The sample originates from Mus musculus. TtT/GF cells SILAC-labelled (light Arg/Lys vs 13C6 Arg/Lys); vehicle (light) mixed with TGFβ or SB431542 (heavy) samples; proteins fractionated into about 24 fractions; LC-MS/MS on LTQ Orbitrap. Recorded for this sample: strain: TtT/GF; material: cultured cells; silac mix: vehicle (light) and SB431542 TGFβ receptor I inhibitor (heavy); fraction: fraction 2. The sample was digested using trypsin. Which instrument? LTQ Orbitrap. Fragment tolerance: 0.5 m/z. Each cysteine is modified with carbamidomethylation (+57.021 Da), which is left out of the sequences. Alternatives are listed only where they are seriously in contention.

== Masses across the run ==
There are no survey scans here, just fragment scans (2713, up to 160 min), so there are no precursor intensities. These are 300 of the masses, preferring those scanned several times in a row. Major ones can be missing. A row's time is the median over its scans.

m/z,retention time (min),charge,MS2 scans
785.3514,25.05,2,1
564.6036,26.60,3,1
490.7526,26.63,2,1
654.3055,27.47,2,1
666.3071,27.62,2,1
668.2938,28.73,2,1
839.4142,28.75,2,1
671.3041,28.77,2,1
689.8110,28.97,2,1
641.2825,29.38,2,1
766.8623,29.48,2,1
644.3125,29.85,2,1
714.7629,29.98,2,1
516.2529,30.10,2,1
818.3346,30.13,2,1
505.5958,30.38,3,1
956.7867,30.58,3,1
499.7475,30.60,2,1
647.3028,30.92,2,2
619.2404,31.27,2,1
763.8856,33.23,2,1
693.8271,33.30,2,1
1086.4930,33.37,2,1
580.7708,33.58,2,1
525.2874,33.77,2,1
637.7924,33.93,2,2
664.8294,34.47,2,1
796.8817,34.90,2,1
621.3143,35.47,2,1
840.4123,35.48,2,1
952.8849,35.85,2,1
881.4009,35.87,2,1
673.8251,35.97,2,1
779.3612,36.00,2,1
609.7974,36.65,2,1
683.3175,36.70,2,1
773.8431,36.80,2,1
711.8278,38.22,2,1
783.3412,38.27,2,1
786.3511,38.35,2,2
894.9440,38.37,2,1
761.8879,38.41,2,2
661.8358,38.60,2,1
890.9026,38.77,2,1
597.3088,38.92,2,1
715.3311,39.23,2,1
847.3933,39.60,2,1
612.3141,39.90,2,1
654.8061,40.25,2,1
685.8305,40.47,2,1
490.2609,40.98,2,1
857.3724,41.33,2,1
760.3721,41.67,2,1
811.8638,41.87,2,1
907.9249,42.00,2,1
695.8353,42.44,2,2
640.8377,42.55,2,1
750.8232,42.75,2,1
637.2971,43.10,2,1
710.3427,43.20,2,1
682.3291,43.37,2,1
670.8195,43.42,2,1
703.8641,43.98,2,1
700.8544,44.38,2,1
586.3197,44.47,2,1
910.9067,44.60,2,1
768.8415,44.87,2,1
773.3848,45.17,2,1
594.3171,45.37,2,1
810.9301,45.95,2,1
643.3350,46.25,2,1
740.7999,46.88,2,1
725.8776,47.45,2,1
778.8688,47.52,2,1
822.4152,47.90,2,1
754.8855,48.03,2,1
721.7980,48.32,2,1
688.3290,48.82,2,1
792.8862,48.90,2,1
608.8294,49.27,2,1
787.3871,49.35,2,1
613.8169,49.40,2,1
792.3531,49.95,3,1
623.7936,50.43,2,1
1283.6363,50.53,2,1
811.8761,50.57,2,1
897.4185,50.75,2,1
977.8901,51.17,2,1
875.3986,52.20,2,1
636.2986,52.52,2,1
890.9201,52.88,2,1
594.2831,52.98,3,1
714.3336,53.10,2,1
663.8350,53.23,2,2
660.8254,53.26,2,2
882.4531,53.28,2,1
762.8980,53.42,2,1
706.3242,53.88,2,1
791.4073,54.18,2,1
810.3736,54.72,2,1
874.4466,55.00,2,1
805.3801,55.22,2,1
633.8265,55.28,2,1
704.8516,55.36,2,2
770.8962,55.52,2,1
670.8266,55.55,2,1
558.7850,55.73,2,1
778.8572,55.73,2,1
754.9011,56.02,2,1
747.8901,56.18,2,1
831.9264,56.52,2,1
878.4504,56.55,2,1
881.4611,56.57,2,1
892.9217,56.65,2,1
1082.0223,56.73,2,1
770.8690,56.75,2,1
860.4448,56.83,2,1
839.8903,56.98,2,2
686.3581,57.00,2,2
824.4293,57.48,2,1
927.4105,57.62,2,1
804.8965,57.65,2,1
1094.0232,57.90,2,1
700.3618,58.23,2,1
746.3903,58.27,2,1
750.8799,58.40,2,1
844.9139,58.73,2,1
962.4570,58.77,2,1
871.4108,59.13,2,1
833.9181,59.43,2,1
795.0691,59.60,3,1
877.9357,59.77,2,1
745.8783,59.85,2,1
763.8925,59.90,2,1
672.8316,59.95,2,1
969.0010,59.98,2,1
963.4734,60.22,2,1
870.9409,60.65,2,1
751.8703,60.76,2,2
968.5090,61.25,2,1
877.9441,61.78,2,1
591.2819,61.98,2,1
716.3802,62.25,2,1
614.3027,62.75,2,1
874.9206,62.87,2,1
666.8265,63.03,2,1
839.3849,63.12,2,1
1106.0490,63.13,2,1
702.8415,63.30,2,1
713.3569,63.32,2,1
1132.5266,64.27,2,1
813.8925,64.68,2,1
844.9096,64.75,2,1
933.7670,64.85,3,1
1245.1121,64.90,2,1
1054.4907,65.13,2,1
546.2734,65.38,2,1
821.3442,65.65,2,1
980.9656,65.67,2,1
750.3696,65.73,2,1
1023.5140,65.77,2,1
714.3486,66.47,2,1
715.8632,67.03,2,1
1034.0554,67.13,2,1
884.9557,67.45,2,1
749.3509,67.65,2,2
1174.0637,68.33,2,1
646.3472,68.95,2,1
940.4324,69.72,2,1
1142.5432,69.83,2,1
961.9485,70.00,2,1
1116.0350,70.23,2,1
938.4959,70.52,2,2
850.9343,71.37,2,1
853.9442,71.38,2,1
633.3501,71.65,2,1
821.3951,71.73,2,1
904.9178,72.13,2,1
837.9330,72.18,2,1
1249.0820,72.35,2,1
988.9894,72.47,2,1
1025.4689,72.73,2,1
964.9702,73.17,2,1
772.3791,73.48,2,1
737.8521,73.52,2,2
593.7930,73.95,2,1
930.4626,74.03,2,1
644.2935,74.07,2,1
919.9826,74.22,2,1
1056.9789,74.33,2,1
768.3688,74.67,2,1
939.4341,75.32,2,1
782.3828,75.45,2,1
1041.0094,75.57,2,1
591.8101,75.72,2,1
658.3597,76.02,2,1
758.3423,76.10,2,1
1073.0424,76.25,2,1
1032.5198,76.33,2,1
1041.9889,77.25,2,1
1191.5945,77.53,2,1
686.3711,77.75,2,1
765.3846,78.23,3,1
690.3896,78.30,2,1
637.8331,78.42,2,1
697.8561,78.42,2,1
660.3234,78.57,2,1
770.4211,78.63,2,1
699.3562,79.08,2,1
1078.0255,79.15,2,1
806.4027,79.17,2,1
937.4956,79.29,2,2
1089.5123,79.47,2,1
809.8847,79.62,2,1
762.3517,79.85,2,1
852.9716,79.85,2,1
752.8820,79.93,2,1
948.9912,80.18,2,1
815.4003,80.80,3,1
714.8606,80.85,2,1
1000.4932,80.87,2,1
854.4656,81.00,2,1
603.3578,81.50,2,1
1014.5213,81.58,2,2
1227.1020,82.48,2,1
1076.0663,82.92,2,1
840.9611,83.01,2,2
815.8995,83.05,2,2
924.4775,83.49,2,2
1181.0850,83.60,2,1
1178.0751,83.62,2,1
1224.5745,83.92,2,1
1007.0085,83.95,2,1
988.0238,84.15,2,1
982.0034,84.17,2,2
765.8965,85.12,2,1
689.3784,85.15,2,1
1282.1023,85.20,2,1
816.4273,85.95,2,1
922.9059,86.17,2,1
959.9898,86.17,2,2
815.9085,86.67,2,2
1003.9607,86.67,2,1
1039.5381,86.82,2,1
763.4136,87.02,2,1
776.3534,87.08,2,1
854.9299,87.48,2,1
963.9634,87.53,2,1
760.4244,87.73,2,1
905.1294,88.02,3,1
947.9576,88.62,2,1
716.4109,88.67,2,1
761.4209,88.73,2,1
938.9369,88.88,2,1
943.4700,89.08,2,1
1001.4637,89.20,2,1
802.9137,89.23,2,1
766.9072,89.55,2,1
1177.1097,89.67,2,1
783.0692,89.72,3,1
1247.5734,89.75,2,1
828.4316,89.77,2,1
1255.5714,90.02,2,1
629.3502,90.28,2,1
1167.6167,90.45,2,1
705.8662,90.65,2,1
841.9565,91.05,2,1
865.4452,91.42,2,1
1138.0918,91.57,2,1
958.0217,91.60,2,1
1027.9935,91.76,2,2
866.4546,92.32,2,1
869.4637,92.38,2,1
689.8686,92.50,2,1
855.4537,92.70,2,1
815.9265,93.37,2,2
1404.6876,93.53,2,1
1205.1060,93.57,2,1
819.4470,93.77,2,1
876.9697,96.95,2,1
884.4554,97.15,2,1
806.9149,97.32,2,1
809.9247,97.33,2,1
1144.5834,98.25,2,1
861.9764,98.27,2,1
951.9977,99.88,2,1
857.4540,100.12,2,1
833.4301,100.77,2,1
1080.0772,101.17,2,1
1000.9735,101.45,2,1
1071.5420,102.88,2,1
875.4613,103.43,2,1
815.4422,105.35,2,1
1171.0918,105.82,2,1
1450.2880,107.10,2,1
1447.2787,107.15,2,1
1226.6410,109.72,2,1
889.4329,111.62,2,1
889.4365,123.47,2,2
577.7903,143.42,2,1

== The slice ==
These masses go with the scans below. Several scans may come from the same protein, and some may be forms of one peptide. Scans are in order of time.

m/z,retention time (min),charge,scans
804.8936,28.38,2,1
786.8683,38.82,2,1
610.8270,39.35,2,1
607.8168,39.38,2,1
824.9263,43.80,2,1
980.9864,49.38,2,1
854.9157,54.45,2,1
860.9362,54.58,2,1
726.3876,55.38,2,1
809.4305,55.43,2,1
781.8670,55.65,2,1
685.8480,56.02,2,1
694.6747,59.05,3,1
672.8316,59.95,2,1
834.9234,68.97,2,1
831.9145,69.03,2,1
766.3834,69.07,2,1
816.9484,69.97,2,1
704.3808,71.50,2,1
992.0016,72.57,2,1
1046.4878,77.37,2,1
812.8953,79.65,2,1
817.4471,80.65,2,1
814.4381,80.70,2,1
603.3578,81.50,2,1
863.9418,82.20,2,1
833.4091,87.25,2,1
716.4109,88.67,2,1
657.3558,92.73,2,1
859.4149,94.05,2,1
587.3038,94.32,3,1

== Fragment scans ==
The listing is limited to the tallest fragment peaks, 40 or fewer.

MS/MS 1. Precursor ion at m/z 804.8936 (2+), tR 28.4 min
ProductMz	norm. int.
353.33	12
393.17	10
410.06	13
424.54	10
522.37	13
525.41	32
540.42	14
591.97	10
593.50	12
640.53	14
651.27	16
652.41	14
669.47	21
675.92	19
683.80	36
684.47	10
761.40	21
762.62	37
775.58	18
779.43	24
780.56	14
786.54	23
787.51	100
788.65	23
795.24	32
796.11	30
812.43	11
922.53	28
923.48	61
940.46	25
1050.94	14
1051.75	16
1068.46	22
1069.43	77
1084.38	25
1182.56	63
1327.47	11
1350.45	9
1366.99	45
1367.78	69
Identified fragments: 353.33 -> y(3) +AEK[Label:13C(6)]; 424.54 -> y(4) +A; 525.41 -> y(5) +T; 640.53 -> y(6) +D; 812.43 -> y(8) +GD; 940.46 -> y(9) +Q; 1069.43 -> y(10) +E; 1182.56 -> y(11) +L; 591.97 -> y(11)²⁺; 1367.78 -> y(13) +GQ; 684.47 -> y(13)²⁺; 540.42 -> b(5); 669.47 -> b(6) +E; 1084.38 -> b(10); 1327.47 -> b(13) +TAA; 922.53 -> y(9)-H2O; 923.48 -> y(9)-NH3; 522.37 -> b(5)-H2O; 651.27 -> b(6)-H2O; 779.43 -> b(7)-H2O; 780.56 -> b(7)-H2O iso1
Best candidate: LQGQLEQGDDTAAEK[Label:13C(6)] [99%]

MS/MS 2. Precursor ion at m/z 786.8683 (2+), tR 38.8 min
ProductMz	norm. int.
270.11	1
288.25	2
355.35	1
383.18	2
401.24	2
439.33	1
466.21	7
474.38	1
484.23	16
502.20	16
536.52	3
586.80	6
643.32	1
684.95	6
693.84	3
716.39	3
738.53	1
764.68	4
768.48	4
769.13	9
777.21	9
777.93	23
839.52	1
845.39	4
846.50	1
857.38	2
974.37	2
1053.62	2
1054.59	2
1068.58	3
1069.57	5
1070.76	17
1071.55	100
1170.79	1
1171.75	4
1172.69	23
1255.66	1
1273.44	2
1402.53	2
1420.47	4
Identified fragments: 716.39 -> y(5); 845.39 -> y(6) +E; 1071.55 -> y(8) +PE; 536.52 -> y(8)²⁺; 1172.69 -> y(9) +T; 586.80 -> y(9)²⁺; 693.84 -> y(11)²⁺ +TL; 288.25 -> b(3) +ADT; 401.24 -> b(4) +L; 502.20 -> b(5) +T; 857.38 -> b(8) +PEE; 1420.47 -> b(12); 684.95 -> y(11)-H2O²⁺; 484.23 -> b(5)-H2O; 1402.53 -> b(12)-H2O; 777.93 -> precursor-H2O²⁺; 846.50 -> y(6) iso1
Best candidate: ADTLTPEECQQFK[Label:13C(6)] [99%]

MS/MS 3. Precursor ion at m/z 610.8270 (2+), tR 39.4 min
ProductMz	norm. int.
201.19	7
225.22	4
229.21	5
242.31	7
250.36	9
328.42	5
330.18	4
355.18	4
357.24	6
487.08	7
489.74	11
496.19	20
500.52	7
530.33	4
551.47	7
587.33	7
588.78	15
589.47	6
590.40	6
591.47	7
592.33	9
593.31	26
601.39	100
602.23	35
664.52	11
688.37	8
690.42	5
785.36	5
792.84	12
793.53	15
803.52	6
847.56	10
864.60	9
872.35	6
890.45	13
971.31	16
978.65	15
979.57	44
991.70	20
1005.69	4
Identified fragments: 250.36 -> y(2) +PK[Label:13C(6)]; 551.47 -> y(5) +DSV; 664.52 -> y(6) +L; 793.53 -> y(7) +E; 864.60 -> y(8) +A; 979.57 -> y(9) +D; 242.31 -> b(2) +LQ; 357.24 -> b(3) +D; 785.36 -> b(7); 847.56 -> y(8)-NH3; 225.22 -> b(2)-NH3; 601.39 -> precursor-H2O²⁺
Best candidate: LQDAELDSVPK[Label:13C(6)] [99%]

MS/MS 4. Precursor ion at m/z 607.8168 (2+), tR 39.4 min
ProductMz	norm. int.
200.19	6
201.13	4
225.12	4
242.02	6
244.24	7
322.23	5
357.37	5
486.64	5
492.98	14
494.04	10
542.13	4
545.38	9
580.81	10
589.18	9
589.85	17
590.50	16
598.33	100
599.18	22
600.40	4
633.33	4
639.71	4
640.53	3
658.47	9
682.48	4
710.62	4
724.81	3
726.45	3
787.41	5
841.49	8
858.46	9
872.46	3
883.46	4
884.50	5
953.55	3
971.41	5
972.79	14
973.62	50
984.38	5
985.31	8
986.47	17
Compared with scan 3, this peptide measures about 6.02 Da lighter. Shared peaks include scan 3's b(2) and b(3). Shifted by that mass: that scan's y(2) to 244.24, y(5) to 545.38, y(6) to 658.47, y(7) to 787.41, y(8) to 858.46.
Identified fragments: 244.24 -> y(2) +PK; 545.38 -> y(5) +DSV; 658.47 -> y(6) +L; 787.41 -> y(7) +E; 858.46 -> y(8) +A; 973.62 -> y(9) +D; 242.02 -> b(2) +LQ; 357.37 -> b(3) +D; 872.46 -> b(8); 971.41 -> b(9) +V; 841.49 -> y(8)-NH3; 225.12 -> b(2)-NH3; 953.55 -> b(9)-H2O; 598.33 -> precursor-H2O²⁺
Best candidate: LQDAELDSVPK [99%]

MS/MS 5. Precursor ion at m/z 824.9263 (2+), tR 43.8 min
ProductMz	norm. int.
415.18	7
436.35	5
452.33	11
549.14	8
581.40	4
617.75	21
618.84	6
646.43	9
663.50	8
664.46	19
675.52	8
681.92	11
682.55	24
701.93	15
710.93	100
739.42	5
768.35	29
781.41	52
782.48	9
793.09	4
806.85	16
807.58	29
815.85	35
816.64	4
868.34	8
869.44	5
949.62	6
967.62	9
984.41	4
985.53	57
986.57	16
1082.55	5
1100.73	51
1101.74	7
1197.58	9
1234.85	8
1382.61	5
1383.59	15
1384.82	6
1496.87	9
Identified fragments: 452.33 -> y(4); 581.40 -> y(5) +E; 682.55 -> y(6) +T; 781.41 -> y(7) +V; 985.53 -> y(9) +GF; 1100.73 -> y(10) +D; 1234.85 -> y(11) +K[Label:13C(6)]; 617.75 -> y(11)²⁺; 675.52 -> y(12)²⁺ +D; 710.93 -> y(13)²⁺ +A; 768.35 -> y(14)²⁺ +D; 415.18 -> b(4); 549.14 -> b(5) +K[Label:13C(6)]; 664.46 -> b(6) +D; 868.34 -> b(8) +GF; 967.62 -> b(9) +V; 1197.58 -> b(11) +TE; 1383.59 -> b(13) +GE; 1496.87 -> b(14) +L; 1082.55 -> y(10)-H2O; 701.93 -> y(13)-H2O²⁺; 646.43 -> b(6)-H2O; 949.62 -> b(9)-H2O; 815.85 -> precursor-H2O²⁺; 782.48 -> y(7) iso1; 869.44 -> b(8) iso1; 986.57 -> y(9) iso1; 1101.74 -> y(10) iso1
Best candidate: IDADK[Label:13C(6)]DGFVTEGELK[Label:13C(6)] [99%]

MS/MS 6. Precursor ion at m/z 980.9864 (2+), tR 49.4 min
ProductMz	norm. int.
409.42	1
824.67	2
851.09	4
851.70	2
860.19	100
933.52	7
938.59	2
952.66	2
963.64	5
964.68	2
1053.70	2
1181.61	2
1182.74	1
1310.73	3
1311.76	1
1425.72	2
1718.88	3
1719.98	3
Identified fragments: 824.67 -> y(7); 952.66 -> y(9) +GA; 1053.70 -> y(10) +T; 1181.61 -> y(12) +GA; 1310.73 -> y(13) +E; 1718.88 -> y(17); 860.19 -> y(17)²⁺; 851.09 -> y(17)-H2O²⁺; 1182.74 -> y(12) iso1; 1311.76 -> y(13) iso1; 1719.98 -> y(17) iso1
Best candidate: NQPPVDEGATGASQSLLDR[Label:13C(6)] [90%]

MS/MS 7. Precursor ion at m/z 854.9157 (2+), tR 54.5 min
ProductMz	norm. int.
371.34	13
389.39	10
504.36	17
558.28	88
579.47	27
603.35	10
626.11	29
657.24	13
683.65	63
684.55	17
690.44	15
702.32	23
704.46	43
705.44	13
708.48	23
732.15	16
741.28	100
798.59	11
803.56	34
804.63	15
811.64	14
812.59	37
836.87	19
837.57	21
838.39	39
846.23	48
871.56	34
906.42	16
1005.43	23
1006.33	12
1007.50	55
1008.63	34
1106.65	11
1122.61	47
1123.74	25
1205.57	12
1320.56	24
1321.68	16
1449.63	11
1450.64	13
Identified fragments: 389.39 -> y(3) +ELK; 504.36 -> y(4) +D; 603.35 -> y(5) +V; 704.46 -> y(6) +T; 803.56 -> y(7) +V; 1007.50 -> y(9) +GF; 1122.61 -> y(10) +D; 626.11 -> y(11)²⁺ +K; 683.65 -> y(12)²⁺ +D; 798.59 -> y(14)²⁺ +DD; 702.32 -> b(6); 906.42 -> b(8) +GF; 1005.43 -> b(9) +V; 1106.65 -> b(10) +T; 1205.57 -> b(11) +V; 1320.56 -> b(12) +D; 1449.63 -> b(13) +E; 371.34 -> y(3)-H2O or b(7)-H2O²⁺; 741.28 -> y(13)²⁺ or b(7)-H2O; 846.23 -> precursor-H2O²⁺; 705.44 -> y(6) iso1; 804.63 -> y(7) iso1; 1006.33 -> b(9) iso1; 1008.63 -> y(9) iso1; 1123.74 -> y(10) iso1; 1321.68 -> b(12) iso1
Best candidate: IDDDKDGFVTVDELK [99%]

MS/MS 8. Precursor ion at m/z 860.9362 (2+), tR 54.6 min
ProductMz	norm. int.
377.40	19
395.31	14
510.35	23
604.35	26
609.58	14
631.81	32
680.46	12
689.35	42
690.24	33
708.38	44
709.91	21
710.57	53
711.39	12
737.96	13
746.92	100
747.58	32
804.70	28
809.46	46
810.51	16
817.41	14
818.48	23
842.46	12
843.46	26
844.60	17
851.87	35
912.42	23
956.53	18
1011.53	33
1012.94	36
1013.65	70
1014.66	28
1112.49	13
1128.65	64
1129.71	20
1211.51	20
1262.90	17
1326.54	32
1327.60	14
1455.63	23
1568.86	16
Relative to scan 7, this peptide measures about 12.04 Da heavier. Shifted by that mass, divided by the ion's charge: scan 7's y(11)²⁺ to 631.81, y(12)²⁺ to 689.35, y(14)²⁺ to 804.70.
Identified fragments: 395.31 -> y(3) +ELK[Label:13C(6)]; 510.35 -> y(4) +D; 609.58 -> y(5) +V; 710.57 -> y(6) +T; 809.46 -> y(7) +V; 956.53 -> y(8) +F; 1013.65 -> y(9) +G; 1128.65 -> y(10) +D; 1262.90 -> y(11) +K[Label:13C(6)]; 631.81 -> y(11)²⁺; 689.35 -> y(12)²⁺ +D; 746.92 -> y(13)²⁺ +D; 804.70 -> y(14)²⁺ +D; 708.38 -> b(6); 912.42 -> b(8) +GF; 1011.53 -> b(9) +V; 1112.49 -> b(10) +T; 1211.51 -> b(11) +V; 1326.54 -> b(12) +D; 1455.63 -> b(13) +E; 1568.86 -> b(14) +L; 377.40 -> y(3)-H2O; 737.96 -> y(13)-H2O²⁺; 680.46 -> a(6) or y(12)-H2O²⁺; 851.87 -> precursor-H2O²⁺; 711.39 -> y(6) iso1; 810.51 -> y(7) iso1; 1014.66 -> y(9) iso1; 1129.71 -> y(10) iso1; 1327.60 -> b(12) iso1
Best candidate: IDDDK[Label:13C(6)]DGFVTVDELK[Label:13C(6)] [99%]

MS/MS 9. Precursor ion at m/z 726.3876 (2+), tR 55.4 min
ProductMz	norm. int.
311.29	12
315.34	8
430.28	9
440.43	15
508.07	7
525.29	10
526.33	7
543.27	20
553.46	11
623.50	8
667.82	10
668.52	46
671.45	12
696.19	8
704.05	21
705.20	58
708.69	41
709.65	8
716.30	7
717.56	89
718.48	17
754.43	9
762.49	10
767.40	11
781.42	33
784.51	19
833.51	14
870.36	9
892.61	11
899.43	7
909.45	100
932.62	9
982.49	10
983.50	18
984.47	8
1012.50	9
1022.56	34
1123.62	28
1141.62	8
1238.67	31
Identified fragments: 311.29 -> y(3) +TGK[Label:13C(6)]; 440.43 -> y(4) +E; 553.46 -> y(5) +L; 668.52 -> y(6) +D; 781.42 -> y(7) +I; 909.45 -> y(8) +Q; 1022.56 -> y(9) +I; 1238.67 -> y(11) +DT; 430.28 -> b(4); 543.27 -> b(5) +I; 671.45 -> b(6) +Q; 784.51 -> b(7) +I; 899.43 -> b(8) +D; 1012.50 -> b(9) +L; 1141.62 -> b(10) +E; 892.61 -> y(8)-NH3; 525.29 -> b(5)-H2O; 767.40 -> b(7)-NH3; 1123.62 -> y(10) or b(10)-H2O; 717.56 -> precursor-H2O²⁺
Best candidate: VNDTIQIDLETGK[Label:13C(6)] [99%]

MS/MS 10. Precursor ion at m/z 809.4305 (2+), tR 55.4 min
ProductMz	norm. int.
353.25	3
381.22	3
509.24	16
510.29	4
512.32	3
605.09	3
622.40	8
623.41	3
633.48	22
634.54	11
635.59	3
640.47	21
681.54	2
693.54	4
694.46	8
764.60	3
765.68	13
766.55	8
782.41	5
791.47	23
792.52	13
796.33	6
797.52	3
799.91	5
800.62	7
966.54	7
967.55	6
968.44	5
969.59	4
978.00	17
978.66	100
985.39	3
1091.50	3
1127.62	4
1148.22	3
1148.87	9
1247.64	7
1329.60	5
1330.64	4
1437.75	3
Identified fragments: 681.54 -> y(6); 782.41 -> y(7) +T; 978.66 -> y(9) +PV; 1091.50 -> y(10) +I; 1148.87 -> y(11) +G; 1247.64 -> y(12) +V; 640.47 -> b(6); 1437.75 -> b(14); 764.60 -> y(7)-H2O; 353.25 -> b(3)-H2O; 509.24 -> b(5)-H2O; 622.40 -> b(6)-H2O; 800.62 -> precursor-H2O²⁺
Best candidate: ELQVGIPVTDEAGQR[Label:13C(6)] [99%]

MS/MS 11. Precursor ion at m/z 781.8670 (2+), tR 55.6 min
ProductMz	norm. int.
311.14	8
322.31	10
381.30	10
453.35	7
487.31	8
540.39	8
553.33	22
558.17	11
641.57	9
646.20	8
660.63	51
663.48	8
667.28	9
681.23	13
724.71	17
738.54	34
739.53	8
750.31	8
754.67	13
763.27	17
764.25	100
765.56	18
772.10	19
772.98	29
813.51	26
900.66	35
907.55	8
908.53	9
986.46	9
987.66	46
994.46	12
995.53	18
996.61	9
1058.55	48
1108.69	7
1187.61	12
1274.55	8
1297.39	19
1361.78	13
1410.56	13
Identified fragments: 381.30 -> y(3) +DLK[Label:13C(6)]; 641.57 -> y(5) +FL; 813.51 -> y(7) +GD; 900.66 -> y(8) +S; 987.66 -> y(9) +S; 1058.55 -> y(10) +A; 1187.61 -> y(11) +E; 1274.55 -> y(12) +S; 1361.78 -> y(13) +S; 681.23 -> y(13)²⁺; 738.54 -> y(14)²⁺ +N; 663.48 -> b(7); 750.31 -> b(8) +S; 1297.39 -> b(13); 1410.56 -> b(14) +L; 487.31 -> b(5)-H2O; 558.17 -> b(6)-H2O; 646.20 -> b(7)-NH3; 772.98 -> precursor-H2O²⁺
Best candidate: SNSSEASSGDFLDLK[Label:13C(6)] [99%]

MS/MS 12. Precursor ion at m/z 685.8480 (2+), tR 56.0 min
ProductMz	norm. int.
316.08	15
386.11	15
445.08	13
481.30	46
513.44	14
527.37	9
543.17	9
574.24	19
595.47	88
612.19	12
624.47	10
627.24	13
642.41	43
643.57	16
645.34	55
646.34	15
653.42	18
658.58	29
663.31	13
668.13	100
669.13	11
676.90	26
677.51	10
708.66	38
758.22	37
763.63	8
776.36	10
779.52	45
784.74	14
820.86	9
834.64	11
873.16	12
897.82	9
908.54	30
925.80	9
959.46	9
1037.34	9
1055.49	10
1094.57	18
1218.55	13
Identified fragments: 481.30 -> y(4); 595.47 -> y(5) +N; 708.66 -> y(6) +L; 779.52 -> y(7) +A; 908.54 -> y(8) +E; 1094.57 -> y(10) +GE; 663.31 -> b(6); 776.36 -> b(7) +L; 1218.55 -> b(11); 316.08 -> b(3)-H2O; 574.24 -> b(5)-H2O; 645.34 -> b(6)-H2O; 959.46 -> b(9)-H2O; 676.90 -> precursor-H2O²⁺; 646.34 -> b(6)-H2O iso1
Best candidate: EFGEEALNSLQK[Label:13C(6)] [99%]

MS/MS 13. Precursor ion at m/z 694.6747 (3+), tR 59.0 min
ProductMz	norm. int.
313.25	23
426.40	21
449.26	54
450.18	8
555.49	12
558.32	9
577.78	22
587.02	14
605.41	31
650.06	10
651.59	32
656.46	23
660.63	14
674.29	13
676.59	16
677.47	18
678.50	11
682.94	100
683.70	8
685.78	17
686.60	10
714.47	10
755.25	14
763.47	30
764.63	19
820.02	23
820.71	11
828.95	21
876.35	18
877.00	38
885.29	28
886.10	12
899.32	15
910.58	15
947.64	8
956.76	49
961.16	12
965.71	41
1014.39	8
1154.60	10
Identified fragments: 313.25 -> y(2) +CK[Label:13C(6)]; 426.40 -> y(3) +I; 555.49 -> y(4) +E; 656.46 -> y(5) +T; 1014.39 -> y(8) +DDQ; 558.32 -> y(9)²⁺ +T; 587.02 -> y(10)²⁺ +G; 660.63 -> y(11)²⁺ +F; 605.41 -> b(5); 763.47 -> b(7) +SA; 910.58 -> b(8) +F; 650.06 -> b(12)²⁺; 828.95 -> b(15)²⁺ +QTE; 965.71 -> b(17)²⁺ +IC; 1154.60 -> y(10)-H2O; 577.78 -> y(10)-H2O²⁺; 651.59 -> y(11)-H2O²⁺; 820.02 -> b(15)-H2O²⁺; 956.76 -> b(17)-H2O²⁺
Best candidate: K[Label:13C(6)]EDLISAFGTDDQTEICK[Label:13C(6)] [99%]

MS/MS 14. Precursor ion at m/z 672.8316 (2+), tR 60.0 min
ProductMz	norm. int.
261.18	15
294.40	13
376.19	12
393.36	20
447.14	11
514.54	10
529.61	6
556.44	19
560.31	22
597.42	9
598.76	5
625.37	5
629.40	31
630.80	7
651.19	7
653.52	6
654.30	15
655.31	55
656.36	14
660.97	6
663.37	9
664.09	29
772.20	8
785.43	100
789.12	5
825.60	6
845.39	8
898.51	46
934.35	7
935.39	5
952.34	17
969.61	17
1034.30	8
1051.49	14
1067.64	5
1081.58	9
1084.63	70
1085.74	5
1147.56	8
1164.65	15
Identified fragments: 294.40 -> y(2) +IR[Label:13C(6)]; 393.36 -> y(3) +V; 556.44 -> y(4) +Y; 785.43 -> y(6) +DN; 898.51 -> y(7) +L; 969.61 -> y(8) +A; 1084.63 -> y(9) +D; 261.18 -> b(2) +ME; 376.19 -> b(3) +D; 447.14 -> b(4) +A; 560.31 -> b(5) +L; 952.34 -> b(8) +DNY; 1051.49 -> b(9) +V; 1164.65 -> b(10) +I; 653.52 -> y(5)-NH3; 1067.64 -> y(9)-NH3; 934.35 -> b(8)-H2O; 1147.56 -> b(10)-NH3; 664.09 -> precursor-H2O²⁺; 1085.74 -> y(9) iso1
Best candidate: MEDALDNYVIR[Label:13C(6)] [99%]

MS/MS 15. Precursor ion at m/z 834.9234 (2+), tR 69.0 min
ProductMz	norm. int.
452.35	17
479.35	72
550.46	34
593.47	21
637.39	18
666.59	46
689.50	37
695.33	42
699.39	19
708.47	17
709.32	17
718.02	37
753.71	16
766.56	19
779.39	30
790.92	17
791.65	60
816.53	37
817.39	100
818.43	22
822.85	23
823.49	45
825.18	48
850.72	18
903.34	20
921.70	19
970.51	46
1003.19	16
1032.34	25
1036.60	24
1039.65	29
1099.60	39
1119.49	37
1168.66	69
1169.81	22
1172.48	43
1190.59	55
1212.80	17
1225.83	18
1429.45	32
Identified fragments: 479.35 -> y(5); 637.39 -> y(7) +SA; 766.56 -> y(8) +E; 823.49 -> y(9) +G; 970.51 -> y(10) +F; 1099.60 -> y(11) +E; 1212.80 -> y(12) +L; 699.39 -> b(6); 903.34 -> b(8) +FG; 1119.49 -> b(10) +ES; 1190.59 -> b(11) +A; 550.46 -> y(6) or y(11)²⁺
Best candidate: EIDVLEFGESAPAASK[Label:13C(6)] [99%]

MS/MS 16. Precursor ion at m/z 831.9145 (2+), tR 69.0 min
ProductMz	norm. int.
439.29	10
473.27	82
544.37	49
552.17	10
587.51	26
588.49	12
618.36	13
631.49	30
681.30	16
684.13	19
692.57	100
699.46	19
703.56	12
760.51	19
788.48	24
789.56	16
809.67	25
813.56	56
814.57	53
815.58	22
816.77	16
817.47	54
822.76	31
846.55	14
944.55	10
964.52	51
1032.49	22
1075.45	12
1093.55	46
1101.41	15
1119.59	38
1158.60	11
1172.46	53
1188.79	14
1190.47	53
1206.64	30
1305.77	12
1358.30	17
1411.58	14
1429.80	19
Compared with scan 15, the neutral mass is about 6.02 Da lighter. Shared peaks include scan 15's b(6), b(10) and b(11). Shifted by that mass: scan 15's y(5) to 473.27, y(7) to 631.49, y(8) to 760.51, y(9) to 817.47, y(10) to 964.52.
Identified fragments: 473.27 -> y(5); 544.37 -> y(6) +A; 631.49 -> y(7) +S; 760.51 -> y(8) +E; 817.47 -> y(9) +G; 964.52 -> y(10) +F; 1093.55 -> y(11) +E; 1206.64 -> y(12) +L; 1305.77 -> y(13) +V; 699.46 -> b(6); 846.55 -> b(7) +F; 1032.49 -> b(9) +GE; 1119.59 -> b(10) +S; 1190.47 -> b(11) +A; 1429.80 -> b(14) +PAA; 439.29 -> b(4)-H2O; 681.30 -> b(6)-H2O; 822.76 -> precursor-H2O²⁺
Best candidate: EIDVLEFGESAPAASK [99%]

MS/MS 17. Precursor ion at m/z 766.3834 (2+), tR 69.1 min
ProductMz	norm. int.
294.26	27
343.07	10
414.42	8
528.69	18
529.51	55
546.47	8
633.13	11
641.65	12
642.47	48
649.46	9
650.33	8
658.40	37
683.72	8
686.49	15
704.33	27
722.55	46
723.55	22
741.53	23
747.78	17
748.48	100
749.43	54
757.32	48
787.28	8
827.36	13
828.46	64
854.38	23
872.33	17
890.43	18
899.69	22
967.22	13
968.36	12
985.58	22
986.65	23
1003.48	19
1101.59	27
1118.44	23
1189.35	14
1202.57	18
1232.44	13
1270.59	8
Identified fragments: 414.42 -> y(3) +NFK[Label:13C(6)]; 529.51 -> y(4) +D; 642.47 -> y(5) +L; 741.53 -> y(6) +V; 828.46 -> y(7) +S; 899.69 -> y(8) +A; 986.65 -> y(9) +S; 1101.59 -> y(10) +D; 1202.57 -> y(11) +T; 658.40 -> y(12)²⁺ +L; 546.47 -> b(5); 633.13 -> b(6) +S; 704.33 -> b(7) +A; 890.43 -> b(9) +SV; 1003.48 -> b(10) +L; 1118.44 -> b(11) +D; 1232.44 -> b(12) +N; 872.33 -> b(9)-H2O; 985.58 -> b(10)-H2O; 757.32 -> precursor-H2O²⁺
Best candidate: SELTDSASVLDNFK[Label:13C(6)] [99%]

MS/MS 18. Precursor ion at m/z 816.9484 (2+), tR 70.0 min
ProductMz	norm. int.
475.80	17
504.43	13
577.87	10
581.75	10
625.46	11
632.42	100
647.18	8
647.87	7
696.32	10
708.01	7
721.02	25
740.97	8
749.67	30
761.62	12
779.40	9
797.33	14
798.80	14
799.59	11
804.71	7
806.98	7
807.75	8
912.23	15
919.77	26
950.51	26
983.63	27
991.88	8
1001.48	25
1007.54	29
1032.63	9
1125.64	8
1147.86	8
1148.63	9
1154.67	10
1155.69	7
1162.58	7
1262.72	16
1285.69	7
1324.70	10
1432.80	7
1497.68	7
Identified fragments: 632.42 -> y(5); 761.62 -> y(6) +E; 1032.63 -> y(9) +LTG; 1262.72 -> y(11) +DD; 1432.80 -> y(13) +GI; 1001.48 -> b(10); 1324.70 -> b(13) +PLI; 708.01 -> y(13)-H2O²⁺; 696.32 -> b(7)-H2O; 797.33 -> b(8)-H2O
Best candidate: TVGIDDLTGEPLIQR[Label:13C(6)] [99%]

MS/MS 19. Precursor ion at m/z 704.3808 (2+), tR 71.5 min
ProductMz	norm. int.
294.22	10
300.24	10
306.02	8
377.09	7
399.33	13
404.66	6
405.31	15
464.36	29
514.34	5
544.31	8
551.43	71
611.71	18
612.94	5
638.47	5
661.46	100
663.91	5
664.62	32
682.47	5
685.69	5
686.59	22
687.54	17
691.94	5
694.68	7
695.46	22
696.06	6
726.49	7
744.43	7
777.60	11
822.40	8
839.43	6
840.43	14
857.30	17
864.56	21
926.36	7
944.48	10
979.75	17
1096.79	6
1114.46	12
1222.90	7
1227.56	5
Identified fragments: 294.22 -> y(2) +LR[Label:13C(6)]; 464.36 -> y(4) +GI; 551.43 -> y(5) +S; 664.62 -> y(6) +I; 777.60 -> y(7) +L; 864.56 -> y(8) +S; 979.75 -> y(9) +D; 1222.90 -> y(11) +DQ; 611.71 -> y(11)²⁺; 544.31 -> b(5); 744.43 -> b(7) +SL; 857.30 -> b(8) +I; 944.48 -> b(9) +S; 1114.46 -> b(11) +GI; 1227.56 -> b(12) +L; 726.49 -> b(7)-H2O; 839.43 -> b(8)-H2O; 840.43 -> b(8)-NH3; 926.36 -> b(9)-H2O; 695.46 -> precursor-H2O²⁺
Best candidate: ANDQDSLISGILR[Label:13C(6)] [99%]

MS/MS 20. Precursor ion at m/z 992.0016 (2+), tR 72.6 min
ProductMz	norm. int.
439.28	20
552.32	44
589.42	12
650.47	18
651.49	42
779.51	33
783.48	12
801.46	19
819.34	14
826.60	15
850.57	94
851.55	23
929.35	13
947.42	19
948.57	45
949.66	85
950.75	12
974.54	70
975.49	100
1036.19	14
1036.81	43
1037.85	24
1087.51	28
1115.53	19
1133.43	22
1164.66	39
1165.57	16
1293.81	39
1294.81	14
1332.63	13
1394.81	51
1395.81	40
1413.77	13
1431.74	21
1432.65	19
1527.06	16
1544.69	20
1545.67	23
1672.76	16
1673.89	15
Identified fragments: 439.28 -> y(4); 552.32 -> y(5) +L; 651.49 -> y(6) +V; 779.51 -> y(7) +Q; 850.57 -> y(8) +A; 949.66 -> y(9) +V; 1036.81 -> y(10) +S; 1164.66 -> y(11) +Q; 1293.81 -> y(12) +E; 1394.81 -> y(13) +T; 826.60 -> y(16)²⁺ +SGL; 589.42 -> b(6); 819.34 -> b(8) +TE; 947.42 -> b(9) +Q; 1133.43 -> b(11) +SV; 1332.63 -> b(13) +AQ; 1431.74 -> b(14) +V; 1544.69 -> b(15) +L; 1672.76 -> b(16) +Q; 801.46 -> b(8)-H2O; 929.35 -> b(9)-H2O; 1115.53 -> b(11)-H2O; 1413.77 -> b(14)-H2O; 851.55 -> y(8) iso1; 950.75 -> y(9) iso1; 1037.85 -> y(10) iso1; 1165.57 -> y(11) iso1; 1294.81 -> y(12) iso1; 1395.81 -> y(13) iso1; 1432.65 -> b(14) iso1; 1545.67 -> b(15) iso1; 1673.89 -> b(16) iso1
Best candidate: TDDSGLTEQSVAQVLQSAK[Label:13C(6)] [99%]

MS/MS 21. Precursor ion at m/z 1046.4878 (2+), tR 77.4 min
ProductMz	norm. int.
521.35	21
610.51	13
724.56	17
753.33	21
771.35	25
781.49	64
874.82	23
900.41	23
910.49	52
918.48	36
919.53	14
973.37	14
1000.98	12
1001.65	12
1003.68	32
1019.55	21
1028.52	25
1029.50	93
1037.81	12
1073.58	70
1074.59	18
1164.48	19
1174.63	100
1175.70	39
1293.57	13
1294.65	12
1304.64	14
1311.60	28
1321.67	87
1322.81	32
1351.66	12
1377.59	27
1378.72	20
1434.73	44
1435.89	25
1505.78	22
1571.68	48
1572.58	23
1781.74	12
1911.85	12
Identified fragments: 610.51 -> y(5); 724.56 -> y(6) +N; 781.49 -> y(7) +G; 910.49 -> y(8) +E; 1073.58 -> y(9) +Y; 1174.63 -> y(10) +T; 1321.67 -> y(11) +F; 1434.73 -> y(12) +L; 1505.78 -> y(13) +A; 771.35 -> b(7); 918.48 -> b(8) +F; 1019.55 -> b(9) +T; 1311.60 -> b(11) +YE; 1911.85 -> b(17); 1304.64 -> y(11)-NH3; 900.41 -> b(8)-H2O; 1001.65 -> b(9)-H2O; 1293.57 -> b(11)-H2O; 1351.66 -> b(12)-NH3; 1781.74 -> b(16)-NH3; 753.33 -> b(7)-H2O or y(13)²⁺; 1037.81 -> precursor-H2O²⁺; 919.53 -> b(8) iso1; 1074.59 -> y(9) iso1; 1175.70 -> y(10) iso1; 1294.65 -> b(11)-H2O iso1; 1322.81 -> y(11) iso1; 1435.89 -> y(12) iso1
Best candidate: SPTDWALFTYEGNSNDIR[Label:13C(6)] [99%]

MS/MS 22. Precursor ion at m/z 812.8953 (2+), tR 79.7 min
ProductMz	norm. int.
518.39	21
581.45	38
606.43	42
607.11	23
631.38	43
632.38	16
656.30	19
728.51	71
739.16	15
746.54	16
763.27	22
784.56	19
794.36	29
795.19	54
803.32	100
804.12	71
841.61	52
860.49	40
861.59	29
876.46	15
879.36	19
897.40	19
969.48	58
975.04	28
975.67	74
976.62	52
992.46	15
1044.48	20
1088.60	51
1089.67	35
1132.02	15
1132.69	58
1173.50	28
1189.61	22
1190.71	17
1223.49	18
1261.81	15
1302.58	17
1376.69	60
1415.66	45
Identified fragments: 581.45 -> y(5); 728.51 -> y(6) +F; 841.61 -> y(7) +L; 969.48 -> y(8) +Q; 1132.69 -> y(9) +Y; 1261.81 -> y(10) +E; 631.38 -> y(10)²⁺; 1376.69 -> y(11) +D; 656.30 -> b(5); 784.56 -> b(6) +Q; 897.40 -> b(7) +L; 1044.48 -> b(8) +F; 1173.50 -> b(9) +E; 1302.58 -> b(10) +E; 1415.66 -> b(11) +L; 879.36 -> b(7)-H2O
Best candidate: FTDEYQLFEELGK[Label:13C(6)] [99%]

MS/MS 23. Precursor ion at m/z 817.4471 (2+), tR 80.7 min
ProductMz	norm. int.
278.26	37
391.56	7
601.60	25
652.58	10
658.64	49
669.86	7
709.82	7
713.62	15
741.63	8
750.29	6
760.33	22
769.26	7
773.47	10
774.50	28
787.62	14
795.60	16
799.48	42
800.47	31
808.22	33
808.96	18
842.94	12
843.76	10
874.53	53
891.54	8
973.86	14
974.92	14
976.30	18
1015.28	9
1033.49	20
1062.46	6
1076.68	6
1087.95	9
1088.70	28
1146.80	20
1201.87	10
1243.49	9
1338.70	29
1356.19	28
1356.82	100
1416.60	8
Identified fragments: 278.26 -> y(2) +PR[Label:13C(6)]; 391.56 -> y(3) +I; 601.60 -> y(5) +PL; 658.64 -> y(6) +G; 787.62 -> y(7) +E; 874.53 -> y(8) +S; 973.86 -> y(9) +V; 1088.70 -> y(10) +D; 1201.87 -> y(11) +I; 760.33 -> b(7); 1033.49 -> b(10) +SEG; 1243.49 -> b(12) +PL; 1356.82 -> b(13) +I; 1338.70 -> b(13)-H2O; 808.22 -> precursor-H2O²⁺
Best candidate: IGDFIDVSEGPLIPR[Label:13C(6)] [99%]

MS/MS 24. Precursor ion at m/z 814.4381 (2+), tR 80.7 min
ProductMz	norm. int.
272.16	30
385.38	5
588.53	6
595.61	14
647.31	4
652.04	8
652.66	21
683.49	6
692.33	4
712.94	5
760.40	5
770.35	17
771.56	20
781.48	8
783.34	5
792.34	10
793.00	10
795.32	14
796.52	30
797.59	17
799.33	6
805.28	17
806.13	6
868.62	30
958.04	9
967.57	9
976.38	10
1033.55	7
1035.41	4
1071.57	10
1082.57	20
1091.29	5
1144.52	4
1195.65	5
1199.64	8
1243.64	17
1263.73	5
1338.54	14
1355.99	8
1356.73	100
Compared with scan 23, the neutral mass is about 6.02 Da lighter. Shared peaks include that scan's b(7), b(10), b(12) and b(13). Moved by the same mass: scan 23's y(2) to 272.16, y(3) to 385.38, y(5) to 595.61, y(7) to 781.48, y(8) to 868.62.
Identified fragments: 272.16 -> y(2) +PR; 385.38 -> y(3) +I; 595.61 -> y(5) +PL; 781.48 -> y(7) +EG; 868.62 -> y(8) +S; 967.57 -> y(9) +V; 1082.57 -> y(10) +D; 1195.65 -> y(11) +I; 760.40 -> b(7); 976.38 -> b(9) +SE; 1033.55 -> b(10) +G; 1243.64 -> b(12) +PL; 1356.73 -> b(13) +I; 805.28 -> precursor-H2O²⁺
Best candidate: IGDFIDVSEGPLIPR [99%]

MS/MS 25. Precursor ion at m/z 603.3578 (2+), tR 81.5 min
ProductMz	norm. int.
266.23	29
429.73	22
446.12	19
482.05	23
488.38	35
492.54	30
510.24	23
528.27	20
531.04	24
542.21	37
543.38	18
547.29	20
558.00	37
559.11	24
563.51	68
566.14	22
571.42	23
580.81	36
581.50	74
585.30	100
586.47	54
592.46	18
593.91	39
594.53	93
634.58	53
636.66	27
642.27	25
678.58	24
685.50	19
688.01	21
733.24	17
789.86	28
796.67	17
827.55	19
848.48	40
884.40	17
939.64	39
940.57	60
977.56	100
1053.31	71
Identified fragments: 266.23 -> y(2) +IK[Label:13C(6)]; 492.54 -> y(4) +IL; 848.48 -> y(7) +DLQ; 977.56 -> y(8) +E; 827.55 -> b(7); 940.57 -> b(8) +L; 594.53 -> precursor-H2O²⁺
Best candidate: DLEDLQILIK[Label:13C(6)] [99%]

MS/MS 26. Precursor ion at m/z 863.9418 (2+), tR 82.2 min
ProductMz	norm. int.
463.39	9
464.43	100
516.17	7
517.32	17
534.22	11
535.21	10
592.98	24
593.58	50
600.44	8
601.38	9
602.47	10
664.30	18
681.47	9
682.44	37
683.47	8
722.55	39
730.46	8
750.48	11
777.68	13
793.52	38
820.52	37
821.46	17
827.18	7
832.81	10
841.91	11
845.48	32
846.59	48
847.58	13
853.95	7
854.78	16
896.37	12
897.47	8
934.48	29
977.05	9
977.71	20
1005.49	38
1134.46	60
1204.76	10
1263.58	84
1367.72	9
Identified fragments: 464.43 -> y(4); 593.58 -> y(5) +E; 722.55 -> y(6) +E; 793.52 -> y(7) +A; 977.71 -> y(9) +LA; 1204.76 -> y(11) +QV; 1367.72 -> y(12) +Y; 750.48 -> b(6); 934.48 -> b(8) +LA; 1005.49 -> b(9) +A; 1134.46 -> b(10) +E; 1263.58 -> b(11) +E; 845.48 -> b(7)-H2O
Best candidate: DMLYQVLAAEEPSVR[Label:13C(6)] [99%]

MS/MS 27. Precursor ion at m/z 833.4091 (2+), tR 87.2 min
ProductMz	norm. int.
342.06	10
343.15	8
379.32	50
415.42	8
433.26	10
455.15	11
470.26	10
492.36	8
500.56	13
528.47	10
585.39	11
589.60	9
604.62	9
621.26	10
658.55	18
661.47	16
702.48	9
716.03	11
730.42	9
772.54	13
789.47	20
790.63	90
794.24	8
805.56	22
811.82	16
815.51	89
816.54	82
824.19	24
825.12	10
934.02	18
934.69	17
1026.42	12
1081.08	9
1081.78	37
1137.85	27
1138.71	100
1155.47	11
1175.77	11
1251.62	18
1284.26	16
Identified fragments: 658.55 -> y(6); 805.56 -> y(7) +F; 934.69 -> y(8) +E; 1081.78 -> y(9) +F; 1138.71 -> y(10) +G; 1251.62 -> y(11) +L; 415.42 -> b(4); 528.47 -> b(5) +L; 585.39 -> b(6) +G; 1155.47 -> b(10)
Best candidate: LADDLGFEFFEASAK[Label:13C(6)] [99%]

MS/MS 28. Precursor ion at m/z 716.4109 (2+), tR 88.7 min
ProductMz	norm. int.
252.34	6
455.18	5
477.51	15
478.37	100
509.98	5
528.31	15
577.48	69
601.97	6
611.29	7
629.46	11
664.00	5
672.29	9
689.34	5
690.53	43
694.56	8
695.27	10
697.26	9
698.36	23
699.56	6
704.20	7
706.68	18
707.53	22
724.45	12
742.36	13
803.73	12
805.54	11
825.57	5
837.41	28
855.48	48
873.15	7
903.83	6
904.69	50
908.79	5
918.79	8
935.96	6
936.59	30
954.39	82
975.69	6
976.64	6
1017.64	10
Identified fragments: 252.34 -> y(2) +AR[Label:13C(6)]; 478.37 -> y(4) +PE; 577.48 -> y(5) +V; 690.53 -> y(6) +L; 803.73 -> y(7) +L; 904.69 -> y(8) +T; 1017.64 -> y(9) +I; 528.31 -> b(5); 629.46 -> b(6) +T; 742.36 -> b(7) +L; 855.48 -> b(8) +L; 954.39 -> b(9) +V; 611.29 -> b(6)-H2O; 724.45 -> b(7)-H2O; 837.41 -> b(8)-H2O; 936.59 -> b(9)-H2O; 707.53 -> precursor-H2O²⁺
Best candidate: EGDLITLLVPEAR[Label:13C(6)] [99%]

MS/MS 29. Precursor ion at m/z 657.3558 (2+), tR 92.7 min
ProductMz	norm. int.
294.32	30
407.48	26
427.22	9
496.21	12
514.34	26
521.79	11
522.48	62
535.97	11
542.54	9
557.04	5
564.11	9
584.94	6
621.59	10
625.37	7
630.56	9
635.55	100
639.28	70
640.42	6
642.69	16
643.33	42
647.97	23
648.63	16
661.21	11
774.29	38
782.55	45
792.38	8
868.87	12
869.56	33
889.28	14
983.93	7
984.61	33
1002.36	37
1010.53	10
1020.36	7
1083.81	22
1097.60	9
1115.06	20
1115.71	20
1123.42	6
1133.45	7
Identified fragments: 294.32 -> y(2) +LR[Label:13C(6)]; 407.48 -> y(3) +L; 522.48 -> y(4) +D; 635.55 -> y(5) +L; 782.55 -> y(6) +F; 869.56 -> y(7) +S; 984.61 -> y(8) +D; 1083.81 -> y(9) +V; 542.54 -> y(9)²⁺; 792.38 -> b(7); 427.22 -> b(4)-H2O; 514.34 -> b(5)-H2O; 1115.71 -> b(10)-H2O; 648.63 -> precursor-H2O²⁺
Best candidate: ETVDSFLDLLR[Label:13C(6)] [99%]

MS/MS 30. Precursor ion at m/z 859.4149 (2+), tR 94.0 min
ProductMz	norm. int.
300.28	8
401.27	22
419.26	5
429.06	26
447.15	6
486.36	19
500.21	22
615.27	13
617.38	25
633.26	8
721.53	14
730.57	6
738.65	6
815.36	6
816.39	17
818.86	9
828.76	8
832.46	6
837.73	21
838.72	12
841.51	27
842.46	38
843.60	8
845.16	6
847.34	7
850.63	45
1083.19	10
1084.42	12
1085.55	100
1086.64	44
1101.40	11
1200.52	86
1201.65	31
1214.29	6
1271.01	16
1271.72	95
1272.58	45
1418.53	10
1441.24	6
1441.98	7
Identified fragments: 300.28 -> y(2) +FK[Label:13C(6)]; 486.36 -> y(3) +W; 617.38 -> y(4) +M; 1085.55 -> y(8); 1200.52 -> y(9) +D; 1271.72 -> y(10) +A; 721.53 -> y(12)²⁺ +GI; 447.15 -> b(4); 633.26 -> b(6) +AD; 1101.40 -> b(10); 1418.53 -> b(12) +MW; 842.46 -> y(6)-NH3; 429.06 -> b(4)-H2O; 500.21 -> b(5)-H2O; 615.27 -> b(6)-H2O; 419.26 -> a(4); 841.51 -> y(6)-H2O or b(8)-H2O; 850.63 -> precursor-H2O²⁺; 843.60 -> y(6)-NH3 iso1; 1086.64 -> y(8) iso1; 1201.65 -> y(9) iso1; 1272.58 -> y(10) iso1
Best candidate: EFGIADPEEIMWFK[Label:13C(6)] [99%]

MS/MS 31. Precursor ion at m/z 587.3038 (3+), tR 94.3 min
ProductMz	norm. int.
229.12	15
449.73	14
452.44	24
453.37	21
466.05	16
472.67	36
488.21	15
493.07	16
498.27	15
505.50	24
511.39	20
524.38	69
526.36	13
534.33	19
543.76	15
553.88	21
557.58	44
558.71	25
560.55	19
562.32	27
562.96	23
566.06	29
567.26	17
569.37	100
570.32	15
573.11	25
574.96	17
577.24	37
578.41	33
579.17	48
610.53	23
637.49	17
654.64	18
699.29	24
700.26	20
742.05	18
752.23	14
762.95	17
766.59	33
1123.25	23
Identified fragments: 524.38 -> y(6); 637.49 -> y(7) +L; 449.73 -> y(9)²⁺ +NF; 766.59 -> y(14)²⁺; 229.12 -> b(2) +DI; 699.29 -> b(6); 562.32 -> b(9)²⁺ +YNF; 654.64 -> b(11)²⁺ +LA
Best candidate: DINQEVYNFLATAGAK[Label:13C(6)] [85%]; other [15%]

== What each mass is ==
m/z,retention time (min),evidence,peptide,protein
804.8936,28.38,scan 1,LQGQLEQGDDTAAEK[Label:13C(6)],Abcf1
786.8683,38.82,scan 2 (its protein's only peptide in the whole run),ADTLTPEECQQFK[Label:13C(6)],Septin7 (rests on one peptide)
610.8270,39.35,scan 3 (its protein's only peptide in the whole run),LQDAELDSVPK[Label:13C(6)],Snap29 (rests on one peptide)
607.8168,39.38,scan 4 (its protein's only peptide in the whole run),LQDAELDSVPK,Snap29 (rests on one peptide)
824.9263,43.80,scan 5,IDADK[Label:13C(6)]DGFVTEGELK[Label:13C(6)],a variant or close relative of Calu
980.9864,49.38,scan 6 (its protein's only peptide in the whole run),NQPPVDEGATGASQSLLDR[Label:13C(6)],Sdc1 (rests on one peptide)
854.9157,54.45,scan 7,IDDDKDGFVTVDELK,Calu
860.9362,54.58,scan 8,IDDDK[Label:13C(6)]DGFVTVDELK[Label:13C(6)],Calu
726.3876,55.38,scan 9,VNDTIQIDLETGK[Label:13C(6)],Rps4x
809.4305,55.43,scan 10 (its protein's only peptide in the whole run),ELQVGIPVTDEAGQR[Label:13C(6)],Sfxn3 (rests on one peptide)
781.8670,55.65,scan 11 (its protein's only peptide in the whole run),SNSSEASSGDFLDLK[Label:13C(6)],Jpt1 (rests on one peptide)
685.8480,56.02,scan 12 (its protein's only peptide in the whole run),EFGEEALNSLQK[Label:13C(6)],Nudt9 (rests on one peptide)
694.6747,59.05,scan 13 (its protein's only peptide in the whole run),K[Label:13C(6)]EDLISAFGTDDQTEICK[Label:13C(6)],Sbds (rests on one peptide)
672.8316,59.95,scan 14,MEDALDNYVIR[Label:13C(6)],Pcca
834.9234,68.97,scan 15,EIDVLEFGESAPAASK[Label:13C(6)],Palm
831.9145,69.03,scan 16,EIDVLEFGESAPAASK,Palm
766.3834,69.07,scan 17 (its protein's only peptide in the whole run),SELTDSASVLDNFK[Label:13C(6)],Strn (rests on one peptide)
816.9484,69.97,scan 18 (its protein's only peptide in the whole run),TVGIDDLTGEPLIQR[Label:13C(6)],Ak3 (rests on one peptide)
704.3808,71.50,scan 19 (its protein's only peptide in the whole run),ANDQDSLISGILR[Label:13C(6)],Tbc1d15 (rests on one peptide)
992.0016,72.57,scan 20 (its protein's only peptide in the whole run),TDDSGLTEQSVAQVLQSAK[Label:13C(6)],Copz2 (rests on one peptide)
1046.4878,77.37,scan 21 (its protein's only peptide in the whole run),SPTDWALFTYEGNSNDIR[Label:13C(6)],Dbnl (rests on one peptide)
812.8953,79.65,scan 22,FTDEYQLFEELGK[Label:13C(6)],Camk2d
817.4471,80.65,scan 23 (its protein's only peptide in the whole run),IGDFIDVSEGPLIPR[Label:13C(6)],Mrpl39 (rests on one peptide)
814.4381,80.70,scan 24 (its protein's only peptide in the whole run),IGDFIDVSEGPLIPR,Mrpl39 (rests on one peptide)
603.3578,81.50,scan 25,DLEDLQILIK[Label:13C(6)],Aco2
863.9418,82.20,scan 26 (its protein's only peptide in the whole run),DMLYQVLAAEEPSVR[Label:13C(6)],Spr (rests on one peptide)
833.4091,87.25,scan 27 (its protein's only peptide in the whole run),LADDLGFEFFEASAK[Label:13C(6)],Rab3d (rests on one peptide)
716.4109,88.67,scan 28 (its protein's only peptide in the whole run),EGDLITLLVPEAR[Label:13C(6)],Baiap2 (rests on one peptide)
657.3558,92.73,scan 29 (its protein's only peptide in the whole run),ETVDSFLDLLR[Label:13C(6)],Slc1a4 (rests on one peptide)
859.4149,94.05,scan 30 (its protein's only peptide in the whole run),EFGIADPEEIMWFK[Label:13C(6)],Acox1 (rests on one peptide)
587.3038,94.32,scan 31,DINQEVYNFLATAGAK[Label:13C(6)],Aco2

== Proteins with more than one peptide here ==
- Scans 5, 7 and 8: 2 peptides of Calumenin (Calu, O35887) or of its close relatives.
- Scans 25 and 31: 2 peptides of Aconitate hydratase, mitochondrial (Aco2, Q99KI0). These scans cover residues 145-160 and 578-587 of its 780 residues.